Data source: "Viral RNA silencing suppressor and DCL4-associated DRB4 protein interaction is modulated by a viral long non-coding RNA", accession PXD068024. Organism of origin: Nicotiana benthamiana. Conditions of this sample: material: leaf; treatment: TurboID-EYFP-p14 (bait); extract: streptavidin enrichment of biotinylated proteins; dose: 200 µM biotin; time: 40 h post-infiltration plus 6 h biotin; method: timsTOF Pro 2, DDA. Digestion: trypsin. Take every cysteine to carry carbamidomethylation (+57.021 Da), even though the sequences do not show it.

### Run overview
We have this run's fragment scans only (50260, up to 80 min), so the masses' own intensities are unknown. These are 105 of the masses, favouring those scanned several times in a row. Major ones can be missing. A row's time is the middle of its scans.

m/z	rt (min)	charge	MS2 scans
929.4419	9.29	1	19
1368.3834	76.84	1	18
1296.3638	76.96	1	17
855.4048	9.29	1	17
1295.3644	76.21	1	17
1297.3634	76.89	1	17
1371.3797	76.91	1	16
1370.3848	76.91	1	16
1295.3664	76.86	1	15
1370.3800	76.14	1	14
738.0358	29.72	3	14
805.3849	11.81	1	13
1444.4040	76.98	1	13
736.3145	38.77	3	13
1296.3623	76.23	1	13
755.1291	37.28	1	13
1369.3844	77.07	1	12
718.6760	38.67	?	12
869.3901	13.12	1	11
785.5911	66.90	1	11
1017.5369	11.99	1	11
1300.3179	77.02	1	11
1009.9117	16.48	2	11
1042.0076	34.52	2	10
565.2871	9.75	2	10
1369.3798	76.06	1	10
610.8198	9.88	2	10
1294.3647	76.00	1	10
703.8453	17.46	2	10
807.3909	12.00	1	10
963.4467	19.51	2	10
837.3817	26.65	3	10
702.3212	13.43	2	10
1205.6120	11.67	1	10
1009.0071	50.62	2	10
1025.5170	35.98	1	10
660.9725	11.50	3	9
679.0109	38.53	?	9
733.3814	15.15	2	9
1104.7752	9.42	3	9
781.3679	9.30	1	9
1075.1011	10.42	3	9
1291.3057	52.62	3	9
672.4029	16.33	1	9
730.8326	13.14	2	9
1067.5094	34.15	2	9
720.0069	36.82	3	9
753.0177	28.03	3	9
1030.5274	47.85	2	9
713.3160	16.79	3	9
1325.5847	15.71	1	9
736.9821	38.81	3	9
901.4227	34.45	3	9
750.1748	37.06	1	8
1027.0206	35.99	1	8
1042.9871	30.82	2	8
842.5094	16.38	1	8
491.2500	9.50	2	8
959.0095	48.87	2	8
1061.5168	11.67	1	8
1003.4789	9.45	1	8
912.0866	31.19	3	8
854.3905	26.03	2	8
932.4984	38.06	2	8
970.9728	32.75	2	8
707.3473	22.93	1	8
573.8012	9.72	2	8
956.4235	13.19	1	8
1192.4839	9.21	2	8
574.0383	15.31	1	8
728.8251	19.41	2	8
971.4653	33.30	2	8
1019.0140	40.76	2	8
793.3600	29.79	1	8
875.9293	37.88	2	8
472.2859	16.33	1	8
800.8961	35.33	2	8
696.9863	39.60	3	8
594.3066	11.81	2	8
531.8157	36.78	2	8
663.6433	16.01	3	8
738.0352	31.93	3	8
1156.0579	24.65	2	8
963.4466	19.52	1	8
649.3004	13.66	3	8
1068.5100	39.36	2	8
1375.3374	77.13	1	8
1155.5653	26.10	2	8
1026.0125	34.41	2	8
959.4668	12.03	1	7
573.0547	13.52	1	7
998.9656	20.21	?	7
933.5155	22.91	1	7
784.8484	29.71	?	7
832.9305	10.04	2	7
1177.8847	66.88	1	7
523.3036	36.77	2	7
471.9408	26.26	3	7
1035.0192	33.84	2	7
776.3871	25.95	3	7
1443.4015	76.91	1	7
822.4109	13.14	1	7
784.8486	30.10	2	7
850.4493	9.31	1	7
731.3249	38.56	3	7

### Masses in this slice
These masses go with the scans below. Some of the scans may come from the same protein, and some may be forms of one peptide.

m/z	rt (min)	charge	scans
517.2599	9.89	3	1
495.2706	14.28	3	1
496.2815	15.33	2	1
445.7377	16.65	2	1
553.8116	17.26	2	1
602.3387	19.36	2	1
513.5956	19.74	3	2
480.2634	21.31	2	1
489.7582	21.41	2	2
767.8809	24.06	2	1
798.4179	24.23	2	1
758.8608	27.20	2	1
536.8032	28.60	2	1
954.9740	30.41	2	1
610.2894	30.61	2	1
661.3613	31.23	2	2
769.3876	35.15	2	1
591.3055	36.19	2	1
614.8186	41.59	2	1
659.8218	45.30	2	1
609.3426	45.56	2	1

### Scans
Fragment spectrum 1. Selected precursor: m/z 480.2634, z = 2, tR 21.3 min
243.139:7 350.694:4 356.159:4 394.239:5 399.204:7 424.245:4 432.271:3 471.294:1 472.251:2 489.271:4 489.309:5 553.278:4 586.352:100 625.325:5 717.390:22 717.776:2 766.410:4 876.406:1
Suggested sequence: ELMPGLTAK
Match probability: 90%
Fragment matches:
y7-NH3++ 350.694
b3-H2O 356.159
internal LMPG 399.204
y5-H2O 471.294
y5 489.309
y6 586.352
y7 717.390

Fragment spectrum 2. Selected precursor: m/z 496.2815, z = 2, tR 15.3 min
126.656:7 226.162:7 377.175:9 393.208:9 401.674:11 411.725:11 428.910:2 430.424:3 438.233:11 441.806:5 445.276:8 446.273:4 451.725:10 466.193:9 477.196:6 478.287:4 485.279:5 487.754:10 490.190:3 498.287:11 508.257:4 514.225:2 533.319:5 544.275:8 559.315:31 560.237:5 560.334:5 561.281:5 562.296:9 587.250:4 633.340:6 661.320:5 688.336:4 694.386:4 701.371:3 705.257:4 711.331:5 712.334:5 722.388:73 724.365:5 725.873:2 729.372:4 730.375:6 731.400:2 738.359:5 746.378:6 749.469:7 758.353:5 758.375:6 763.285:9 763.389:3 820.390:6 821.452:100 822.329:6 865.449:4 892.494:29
Suggested sequence: VAVYNLANK
Match probability: 99%
Fragment matches:
y8-NH3++ 438.233
y4 445.276
y5 559.315
y6 722.388
b7 731.400
y7 821.452
y8 892.494

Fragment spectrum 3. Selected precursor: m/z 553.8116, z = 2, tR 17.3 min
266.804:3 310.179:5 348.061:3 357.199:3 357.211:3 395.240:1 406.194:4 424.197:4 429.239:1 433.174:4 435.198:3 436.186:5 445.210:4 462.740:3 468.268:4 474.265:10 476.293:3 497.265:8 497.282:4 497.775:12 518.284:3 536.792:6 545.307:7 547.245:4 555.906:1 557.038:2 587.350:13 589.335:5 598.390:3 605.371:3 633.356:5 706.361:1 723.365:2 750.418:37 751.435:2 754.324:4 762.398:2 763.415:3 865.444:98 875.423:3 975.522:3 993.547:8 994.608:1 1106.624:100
Suggested sequence: LKDYIEGIR
Match probability: 99%
Fragment matches:
b3 357.211
internal YIE 406.194
y4 474.265
y8++ 497.265
precursor-NH3++ 545.307
y5 587.350
b5 633.356
y6 750.418
b6 762.398
y7 865.444
y8-H2O 975.522
y8 993.547

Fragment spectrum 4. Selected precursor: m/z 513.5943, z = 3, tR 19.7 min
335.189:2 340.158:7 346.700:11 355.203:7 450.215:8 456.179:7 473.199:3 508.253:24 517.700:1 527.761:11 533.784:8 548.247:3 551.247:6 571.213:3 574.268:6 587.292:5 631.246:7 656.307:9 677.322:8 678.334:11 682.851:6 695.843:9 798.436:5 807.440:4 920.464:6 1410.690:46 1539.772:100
Suggested sequence: KGGDDLFDKLDTSK
Match probability: 90%
Fragment matches:
y3 335.189
b4-H2O 340.158
y4 450.215
b5-NH3 456.179
b5 473.199
y9++ 533.784
y12++ 677.322
y13 1410.690

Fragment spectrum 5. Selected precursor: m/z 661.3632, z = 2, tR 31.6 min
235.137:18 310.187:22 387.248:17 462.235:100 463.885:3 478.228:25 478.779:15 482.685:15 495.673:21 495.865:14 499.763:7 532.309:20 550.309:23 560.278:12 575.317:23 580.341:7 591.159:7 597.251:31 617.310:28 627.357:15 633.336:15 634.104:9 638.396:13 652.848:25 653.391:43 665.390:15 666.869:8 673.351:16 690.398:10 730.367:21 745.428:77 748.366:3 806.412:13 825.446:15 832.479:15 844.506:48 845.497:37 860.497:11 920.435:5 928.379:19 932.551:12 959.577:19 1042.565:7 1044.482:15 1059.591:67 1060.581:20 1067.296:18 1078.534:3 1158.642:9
Suggested sequence: YVSQVLGLPMSK
Match probability: 99%
Fragment matches:
y4 462.235
b4 478.228
b5-NH3 560.278
y5 575.317
precursor-NH3++ 652.848
b6-NH3 673.351
b7-NH3 730.367
y7 745.428
y8 844.506
b8 860.497
y10-NH3 1042.565
y10 1059.591
y11 1158.642

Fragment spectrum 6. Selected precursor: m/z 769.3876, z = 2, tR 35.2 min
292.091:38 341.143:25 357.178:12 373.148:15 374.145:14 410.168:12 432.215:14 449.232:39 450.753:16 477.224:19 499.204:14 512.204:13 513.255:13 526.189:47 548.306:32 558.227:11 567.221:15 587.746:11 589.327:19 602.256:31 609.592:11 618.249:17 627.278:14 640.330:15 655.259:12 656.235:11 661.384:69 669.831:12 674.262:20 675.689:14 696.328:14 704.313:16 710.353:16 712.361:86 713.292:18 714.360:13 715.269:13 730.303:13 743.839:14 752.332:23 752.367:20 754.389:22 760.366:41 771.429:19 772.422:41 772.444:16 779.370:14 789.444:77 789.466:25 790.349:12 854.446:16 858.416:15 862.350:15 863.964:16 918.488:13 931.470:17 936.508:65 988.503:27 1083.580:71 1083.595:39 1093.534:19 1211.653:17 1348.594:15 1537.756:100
Suggested sequence: NPDQFFQLVQSSK
Match probability: 99%
Fragment matches:
internal PDQ 341.143
y4-NH3 432.215
y4 449.232
y5 548.306
b5 602.256
y6 661.384
y12++ 712.361
precursor-H2O++ 760.366
y7-H2O 771.429
y7-NH3 772.422
y7 789.444
y8-H2O 918.488
y8 936.508
y9 1083.580
y10 1211.653
precursor 1537.756

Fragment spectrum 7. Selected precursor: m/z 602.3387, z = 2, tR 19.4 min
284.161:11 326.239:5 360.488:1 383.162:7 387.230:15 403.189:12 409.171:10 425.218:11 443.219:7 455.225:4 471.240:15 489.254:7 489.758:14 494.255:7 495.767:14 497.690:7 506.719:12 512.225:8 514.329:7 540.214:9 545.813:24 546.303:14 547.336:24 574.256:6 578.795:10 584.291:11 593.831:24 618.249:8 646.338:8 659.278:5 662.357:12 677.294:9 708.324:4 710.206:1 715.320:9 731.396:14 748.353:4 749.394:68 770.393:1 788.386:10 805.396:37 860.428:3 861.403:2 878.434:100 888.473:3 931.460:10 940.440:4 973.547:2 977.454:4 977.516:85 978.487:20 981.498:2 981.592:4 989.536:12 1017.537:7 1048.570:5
Suggested sequence: LLVESDFRPK
Match probability: 99%
Fragment matches:
b3 326.239
y8++ 489.254
y4 547.336
precursor-NH3++ 593.831
y5 662.357
y6-H2O 731.396
y6 749.394
y7-H2O 860.428
y7-NH3 861.403
y7 878.434
y8 977.516

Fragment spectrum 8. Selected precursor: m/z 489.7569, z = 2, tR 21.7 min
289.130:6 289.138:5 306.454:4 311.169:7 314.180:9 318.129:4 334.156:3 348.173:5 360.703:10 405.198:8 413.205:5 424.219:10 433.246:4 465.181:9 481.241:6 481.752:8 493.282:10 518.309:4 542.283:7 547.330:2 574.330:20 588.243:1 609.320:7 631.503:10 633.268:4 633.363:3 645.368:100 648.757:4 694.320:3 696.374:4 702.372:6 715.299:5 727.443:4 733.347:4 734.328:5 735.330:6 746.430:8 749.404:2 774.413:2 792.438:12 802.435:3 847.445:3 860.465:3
Suggested sequence: WFAGTQIR
Match probability: 75%
Alternatives: something unlisted (confidence 25%)
Fragment matches:
y6-H2O++ 314.180
b2 334.156
b3 405.198
y5 574.330
y6 645.368
y7 792.438

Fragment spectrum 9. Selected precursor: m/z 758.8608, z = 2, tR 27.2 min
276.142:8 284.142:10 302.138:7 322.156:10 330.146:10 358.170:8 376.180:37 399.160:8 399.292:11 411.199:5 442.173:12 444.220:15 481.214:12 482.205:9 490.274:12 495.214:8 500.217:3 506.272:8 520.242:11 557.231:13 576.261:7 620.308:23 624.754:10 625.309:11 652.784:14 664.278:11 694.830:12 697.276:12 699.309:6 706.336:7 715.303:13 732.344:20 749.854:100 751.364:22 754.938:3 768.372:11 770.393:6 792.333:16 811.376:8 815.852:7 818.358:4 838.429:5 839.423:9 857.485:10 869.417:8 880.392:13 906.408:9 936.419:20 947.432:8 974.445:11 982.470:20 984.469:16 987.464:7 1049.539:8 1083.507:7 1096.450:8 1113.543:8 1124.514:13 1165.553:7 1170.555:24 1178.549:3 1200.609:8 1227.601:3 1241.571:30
Suggested sequence: QFASTGSAFMIGDGK
Match probability: 99%
Fragment matches:
y3-NH3 302.138
b3-NH3 330.146
y4-H2O 358.170
y4 376.180
y8-NH3++ 411.199
y6 620.308
y14++ 694.830
b8-H2O 732.344
precursor-H2O++ 749.854
y8 838.429
b9-NH3 880.392
y10 982.470
y11 1083.507
b11-NH3 1124.514
y12 1170.555
y13 1241.571

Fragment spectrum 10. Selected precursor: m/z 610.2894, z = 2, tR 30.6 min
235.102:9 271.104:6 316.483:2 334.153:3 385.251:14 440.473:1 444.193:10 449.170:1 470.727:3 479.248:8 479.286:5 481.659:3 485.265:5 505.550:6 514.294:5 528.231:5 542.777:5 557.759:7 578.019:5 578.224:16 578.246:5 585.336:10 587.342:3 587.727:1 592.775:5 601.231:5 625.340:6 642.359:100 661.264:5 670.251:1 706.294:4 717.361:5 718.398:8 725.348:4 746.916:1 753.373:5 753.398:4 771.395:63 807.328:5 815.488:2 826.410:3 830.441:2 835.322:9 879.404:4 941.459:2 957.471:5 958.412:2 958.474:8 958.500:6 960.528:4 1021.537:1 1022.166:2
Suggested sequence: DFWEGAEPLR
Match probability: 99%
Fragment matches:
internal FW 334.153
y3 385.251
y8-NH3++ 470.727
y8++ 479.248
y4 514.294
b4 578.224
y5 585.336
y6-NH3 625.340
y6 642.359
b6 706.294
y7-H2O 753.398
y7 771.395
a7 807.328
b7 835.322
y8 957.471

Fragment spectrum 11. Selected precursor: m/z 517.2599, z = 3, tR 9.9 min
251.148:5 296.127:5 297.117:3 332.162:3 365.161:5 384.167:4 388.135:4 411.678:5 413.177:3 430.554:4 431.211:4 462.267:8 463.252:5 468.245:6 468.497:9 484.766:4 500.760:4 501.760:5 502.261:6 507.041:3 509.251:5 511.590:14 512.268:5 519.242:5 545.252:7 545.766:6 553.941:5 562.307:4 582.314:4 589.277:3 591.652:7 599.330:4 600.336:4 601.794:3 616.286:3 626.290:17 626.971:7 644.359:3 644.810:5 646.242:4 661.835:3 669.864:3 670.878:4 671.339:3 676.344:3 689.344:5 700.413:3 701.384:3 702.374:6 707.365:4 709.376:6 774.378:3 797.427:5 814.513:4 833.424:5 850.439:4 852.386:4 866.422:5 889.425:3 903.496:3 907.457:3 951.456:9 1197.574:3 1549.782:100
Suggested sequence: HGTSVGSPEVHISSR
Match probability: 70%
Alternatives: something unlisted (confidence 30%)
Fragment matches:
b4-H2O 365.161
y4 462.267
precursor-NH3+++ 511.590
y5 599.330
b7 626.290
b9 852.386
y8-NH3 907.457
b10 951.456
precursor 1549.782

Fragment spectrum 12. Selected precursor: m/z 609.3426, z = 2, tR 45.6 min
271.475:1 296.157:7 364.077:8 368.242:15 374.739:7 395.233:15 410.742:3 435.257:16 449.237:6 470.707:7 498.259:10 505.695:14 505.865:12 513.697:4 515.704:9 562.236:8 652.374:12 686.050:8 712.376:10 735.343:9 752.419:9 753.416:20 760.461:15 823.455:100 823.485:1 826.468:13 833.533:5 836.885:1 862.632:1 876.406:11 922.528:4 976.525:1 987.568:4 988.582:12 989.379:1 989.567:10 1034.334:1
Suggested sequence: [Gln->pyro-Glu]-QIAVATYLIDK
Match probability: 90%
Fragment matches:
b3 296.157
b4 395.233
b5-NH3 449.237
b7-H2O 712.376
y6 752.419
y7 823.455
y8 922.528
y9-NH3 976.525

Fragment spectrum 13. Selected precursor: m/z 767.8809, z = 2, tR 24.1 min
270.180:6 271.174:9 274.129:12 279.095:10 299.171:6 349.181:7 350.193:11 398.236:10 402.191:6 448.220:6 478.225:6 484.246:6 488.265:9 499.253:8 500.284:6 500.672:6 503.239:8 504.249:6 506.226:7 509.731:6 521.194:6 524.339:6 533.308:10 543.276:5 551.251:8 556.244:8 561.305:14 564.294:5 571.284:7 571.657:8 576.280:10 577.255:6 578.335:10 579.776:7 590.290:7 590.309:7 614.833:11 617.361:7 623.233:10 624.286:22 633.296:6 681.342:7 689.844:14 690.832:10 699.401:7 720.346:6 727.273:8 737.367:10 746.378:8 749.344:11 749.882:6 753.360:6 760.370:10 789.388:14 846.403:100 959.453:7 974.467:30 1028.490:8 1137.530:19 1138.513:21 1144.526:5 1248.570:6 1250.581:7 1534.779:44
Suggested sequence: VGLQYQGPEVDAMK
Match probability: 90%
Fragment matches:
b3 270.180
internal GLQ 299.171
b4 398.236
a5 533.308
b5 561.305
y11-H2O++ 624.286
y11++ 633.296
y12++ 689.844
b7 746.378
y7 789.388
y8 846.403
y9 974.467
y10 1137.530
y11-NH3 1248.570

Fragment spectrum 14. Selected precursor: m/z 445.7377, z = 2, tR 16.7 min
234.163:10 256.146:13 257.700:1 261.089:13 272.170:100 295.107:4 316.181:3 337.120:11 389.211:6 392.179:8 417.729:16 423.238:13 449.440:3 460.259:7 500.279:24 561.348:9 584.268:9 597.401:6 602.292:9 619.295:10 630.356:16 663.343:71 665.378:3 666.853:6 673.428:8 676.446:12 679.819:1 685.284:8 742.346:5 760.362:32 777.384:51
Suggested sequence: INYLDPR
Match probability: 95%
Fragment matches:
y2 272.170
internal YLD 392.179
y4 500.279
b5-NH3 602.292
y5 663.343
y6-NH3 760.362
y6 777.384

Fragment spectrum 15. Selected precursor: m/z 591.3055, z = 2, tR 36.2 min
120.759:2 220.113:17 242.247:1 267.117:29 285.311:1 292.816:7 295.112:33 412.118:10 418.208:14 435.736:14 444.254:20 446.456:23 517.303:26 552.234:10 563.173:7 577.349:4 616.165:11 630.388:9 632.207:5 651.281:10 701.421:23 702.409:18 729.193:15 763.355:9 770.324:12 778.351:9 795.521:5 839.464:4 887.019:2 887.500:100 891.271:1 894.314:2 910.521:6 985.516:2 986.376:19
Suggested sequence: YMWAIVDGVK
Match probability: 90%
Fragment matches:
a2 267.117
b2 295.112
y8-NH3++ 435.736
y8++ 444.254
y5 517.303
b4 552.234
y6 630.388
y7 701.421
y8 887.500

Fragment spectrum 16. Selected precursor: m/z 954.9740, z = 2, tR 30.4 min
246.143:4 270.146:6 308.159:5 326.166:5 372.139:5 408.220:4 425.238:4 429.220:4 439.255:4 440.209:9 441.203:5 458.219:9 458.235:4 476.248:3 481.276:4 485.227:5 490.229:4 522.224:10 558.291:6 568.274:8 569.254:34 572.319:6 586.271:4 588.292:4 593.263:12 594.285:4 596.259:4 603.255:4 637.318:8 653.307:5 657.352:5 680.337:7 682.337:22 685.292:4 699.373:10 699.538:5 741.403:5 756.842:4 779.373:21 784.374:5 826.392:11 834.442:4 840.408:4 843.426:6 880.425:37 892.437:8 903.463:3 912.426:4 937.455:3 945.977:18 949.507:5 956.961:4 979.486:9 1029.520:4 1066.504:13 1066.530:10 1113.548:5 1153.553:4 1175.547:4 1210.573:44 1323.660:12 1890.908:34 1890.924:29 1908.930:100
Suggested sequence: QTLDQIGSSVTSVAMTDR
Match probability: 99%
Fragment matches:
b3-NH3 326.166
b4-H2O 440.209
b4-NH3 441.203
b4 458.219
y4 522.224
b5-H2O 568.274
b5-NH3 569.254
y5 593.263
b6-NH3 682.337
b6 699.373
y7 779.373
b8-NH3 826.392
y16++ 840.408
b8 843.426
y8 880.425
b9-H2O 912.426
precursor-H2O++ 945.977
y9 979.486
b10 1029.520
y10 1066.530
b11-NH3 1113.548
y11 1153.553
y12 1210.573
y13 1323.660
precursor 1908.930

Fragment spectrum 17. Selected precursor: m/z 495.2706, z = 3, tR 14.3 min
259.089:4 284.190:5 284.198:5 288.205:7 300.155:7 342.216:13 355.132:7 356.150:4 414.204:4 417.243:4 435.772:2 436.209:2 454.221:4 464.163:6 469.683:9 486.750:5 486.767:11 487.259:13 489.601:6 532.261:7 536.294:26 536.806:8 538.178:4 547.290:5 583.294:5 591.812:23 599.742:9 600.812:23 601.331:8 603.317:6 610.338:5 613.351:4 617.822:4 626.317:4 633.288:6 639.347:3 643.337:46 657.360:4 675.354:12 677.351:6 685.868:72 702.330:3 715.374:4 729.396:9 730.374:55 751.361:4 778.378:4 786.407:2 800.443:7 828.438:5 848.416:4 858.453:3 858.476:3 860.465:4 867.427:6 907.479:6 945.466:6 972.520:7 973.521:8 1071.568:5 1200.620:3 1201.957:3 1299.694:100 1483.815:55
Suggested sequence: IAVEVNKSPEEIR
Match probability: 99%
Fragment matches:
b3 284.198
y2 288.205
internal AVE 300.155
internal VNK 342.216
y3 417.243
y8++ 486.767
precursor-NH3+++ 489.601
y9++ 536.294
y10-H2O++ 591.812
y10++ 600.812
y5-NH3 626.317
y5 643.337
y12-NH3++ 677.351
y12++ 685.868
y6 730.374
y7 858.476
y8 972.520
y8 M+1 973.521
y9 1071.568
y10 1200.620
y11 1299.694
precursor 1483.815

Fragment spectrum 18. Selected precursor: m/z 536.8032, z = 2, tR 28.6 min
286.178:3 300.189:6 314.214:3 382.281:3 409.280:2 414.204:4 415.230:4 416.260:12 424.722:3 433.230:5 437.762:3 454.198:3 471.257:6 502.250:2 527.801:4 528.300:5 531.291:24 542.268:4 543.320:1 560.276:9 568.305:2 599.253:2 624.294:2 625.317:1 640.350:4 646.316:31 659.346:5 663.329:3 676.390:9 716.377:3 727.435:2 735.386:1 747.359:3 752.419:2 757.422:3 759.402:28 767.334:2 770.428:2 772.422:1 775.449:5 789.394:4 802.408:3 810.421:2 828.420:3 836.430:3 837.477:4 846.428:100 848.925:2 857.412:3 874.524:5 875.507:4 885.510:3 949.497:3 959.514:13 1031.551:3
Suggested sequence: ILSIDDLGAR
Match probability: 99%
Fragment matches:
b4-H2O 409.280
y4 416.260
y9-H2O++ 471.257
precursor-H2O++ 527.801
precursor-H2O++ M+1 528.300
y5 531.291
y6 646.316
b7-H2O 752.419
y7 759.402
b7 770.428
y8-H2O 828.420
y8 846.428
y9 959.514

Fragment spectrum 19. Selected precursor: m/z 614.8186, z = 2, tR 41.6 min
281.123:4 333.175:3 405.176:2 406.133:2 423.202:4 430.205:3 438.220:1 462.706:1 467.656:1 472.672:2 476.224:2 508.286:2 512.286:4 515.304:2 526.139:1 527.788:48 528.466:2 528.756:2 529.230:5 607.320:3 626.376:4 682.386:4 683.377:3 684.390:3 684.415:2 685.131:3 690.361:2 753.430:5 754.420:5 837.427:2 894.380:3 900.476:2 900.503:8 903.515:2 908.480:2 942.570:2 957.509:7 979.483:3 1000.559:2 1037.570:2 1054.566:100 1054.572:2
Suggested sequence: SSPGFAGIFFAK
Match probability: 99%
Fragment matches:
internal PGFAG 430.205
y4 512.286
y10++ 527.788
y6 682.386
y7 753.430
y8 900.503
y9 957.509
y10 1054.572

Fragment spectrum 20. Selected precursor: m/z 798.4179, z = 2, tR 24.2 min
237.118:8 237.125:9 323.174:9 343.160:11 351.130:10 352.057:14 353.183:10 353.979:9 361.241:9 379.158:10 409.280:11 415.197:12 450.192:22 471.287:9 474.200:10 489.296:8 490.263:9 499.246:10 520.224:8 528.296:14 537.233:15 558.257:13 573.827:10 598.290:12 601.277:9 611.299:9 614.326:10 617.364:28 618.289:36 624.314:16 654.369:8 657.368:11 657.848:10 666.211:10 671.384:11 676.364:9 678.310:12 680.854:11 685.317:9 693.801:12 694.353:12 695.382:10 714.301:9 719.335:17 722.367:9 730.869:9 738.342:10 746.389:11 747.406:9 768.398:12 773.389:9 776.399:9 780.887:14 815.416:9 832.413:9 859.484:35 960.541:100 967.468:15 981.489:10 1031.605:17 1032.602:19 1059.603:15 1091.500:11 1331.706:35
Suggested sequence: TYNASVTLEQQLTK
Match probability: 99%
Fragment matches:
a2 237.125
y3 361.241
b3 379.158
b4 450.192
y4-H2O 471.287
y4 489.296
internal LEQQ 499.246
b5 537.233
y10++ 573.827
y5 617.364
b6-H2O 618.289
y12-H2O++ 657.368
y12-NH3++ 657.848
b7-H2O 719.335
y6 746.389
b8-H2O 832.413
y7 859.484
y8 960.541
y9 1059.603
y12 1331.706

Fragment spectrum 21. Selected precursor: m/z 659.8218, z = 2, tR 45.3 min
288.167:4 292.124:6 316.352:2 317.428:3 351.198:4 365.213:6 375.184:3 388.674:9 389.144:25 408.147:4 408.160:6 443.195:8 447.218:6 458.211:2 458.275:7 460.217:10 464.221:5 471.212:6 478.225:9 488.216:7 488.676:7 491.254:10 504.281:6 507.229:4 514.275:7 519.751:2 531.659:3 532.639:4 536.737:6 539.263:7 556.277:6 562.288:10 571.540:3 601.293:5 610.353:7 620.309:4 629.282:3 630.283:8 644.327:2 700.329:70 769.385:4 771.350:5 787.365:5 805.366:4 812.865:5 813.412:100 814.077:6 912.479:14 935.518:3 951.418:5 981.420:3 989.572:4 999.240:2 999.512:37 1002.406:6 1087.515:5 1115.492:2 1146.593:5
Suggested sequence: DGFSVIADYFGK
Match probability: 99%
Fragment matches:
a3 292.124
y3 351.198
b4-H2O 389.144
b5-H2O 488.216
y9-H2O++ 491.254
y4 514.275
b6-H2O 601.293
y5 629.282
y6 700.329
b8-H2O 787.365
b8 805.366
y7 813.412
y8 912.479
y9 999.512
b10 1115.492
y10 1146.593

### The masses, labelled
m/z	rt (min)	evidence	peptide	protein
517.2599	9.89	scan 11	HGTSVGSPEVHISSR (uncertain)	xanthine dehydrogenase (A0A1U7W5N1), if the peptide is right
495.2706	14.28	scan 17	IAVEVNKSPEEIR	xanthine dehydrogenase (A0A1U7W5N1)
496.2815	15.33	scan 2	VAVYNLANK	DNA topoisomerase I (A0A1U7XTW7)
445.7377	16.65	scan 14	INYLDPR	DNA topoisomerase I (A0A1U7XTW7)
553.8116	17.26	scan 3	LKDYIEGIR	DNA topoisomerase I (A0A1U7XTW7)
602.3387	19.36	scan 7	LLVESDFRPK	xanthine dehydrogenase (A0A1U7W5N1)
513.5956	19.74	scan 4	KGGDDLFDKLDTSK	DNA topoisomerase I (A0A1U7XTW7)
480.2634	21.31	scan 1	ELMPGLTAK	DNA topoisomerase I (A0A1U7XTW7)
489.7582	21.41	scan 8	WFAGTQIR (uncertain)	xanthine dehydrogenase (A0A1U7W5N1), if the peptide is right
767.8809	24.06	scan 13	VGLQYQGPEVDAMK	26S proteasome non-ATPase regulatory subunit 11 homolog (A0A1U7WRL9)
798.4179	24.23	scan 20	TYNASVTLEQQLTK	DNA topoisomerase I (A0A1U7XTW7)
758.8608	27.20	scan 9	QFASTGSAFMIGDGK	Protease Do-like 2, chloroplastic isoform X1 (A0A1S4CAS5)
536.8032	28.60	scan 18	ILSIDDLGAR	xanthine dehydrogenase (A0A1U7W5N1)
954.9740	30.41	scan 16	QTLDQIGSSVTSVAMTDR	Vacuolar protein sorting-associated protein 11 homolog (A0A1U7WDT5)
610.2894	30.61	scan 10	DFWEGAEPLR	Protease Do-like 2, chloroplastic isoform X1 (A0A1S4CAS5)
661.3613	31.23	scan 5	YVSQVLGLPMSK	xanthine dehydrogenase (A0A1U7W5N1)
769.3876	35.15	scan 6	NPDQFFQLVQSSK	Vacuolar protein sorting-associated protein 11 homolog (A0A1U7WDT5)
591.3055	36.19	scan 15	YMWAIVDGVK	DNA topoisomerase I (A0A1U7XTW7)
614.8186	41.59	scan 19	SSPGFAGIFFAK	xanthine dehydrogenase (A0A1U7W5N1)
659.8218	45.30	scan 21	DGFSVIADYFGK	Vacuolar protein sorting-associated protein 11 homolog (A0A1U7WDT5)
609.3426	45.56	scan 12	[Gln->pyro-Glu]-QIAVATYLIDK	DNA topoisomerase I (A0A1U7XTW7)

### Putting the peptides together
- Scans 1, 2, 3, 4, 12, 14, 15 and 20: 8 peptides of DNA topoisomerase I (LOC104237816, A0A1U7XTW7, Nicotiana sylvestris). These scans cover residues 451-460, 565-573, 589-599, 668-681, 688-696, 700-713, 724-732 and 833-839 of its 876 residues.
- Scans 5, 7, 17, 18 and 19: 5 peptides of xanthine dehydrogenase (LOC104224061, A0A1U7W5N1, Nicotiana sylvestris). These scans cover residues 650-671, 812-823, 967-979 and 1357-1366 of its 1369 residues. Scans 8 and 11 may belong here too.
- Scans 6, 16 and 21: 3 peptides of Vacuolar protein sorting-associated protein 11 homolog (LOC104223137, A0A1U7WDT5, Nicotiana sylvestris). These scans cover residues 220-237 and 905-929 of its 954 residues.
- Scans 9 and 10: 2 peptides of Protease Do-like 2, chloroplastic isoform X1 (LOC107816989, A0A1S4CAS5, Nicotiana tabacum). These scans cover residues 165-179 and 226-235 of its 634 residues.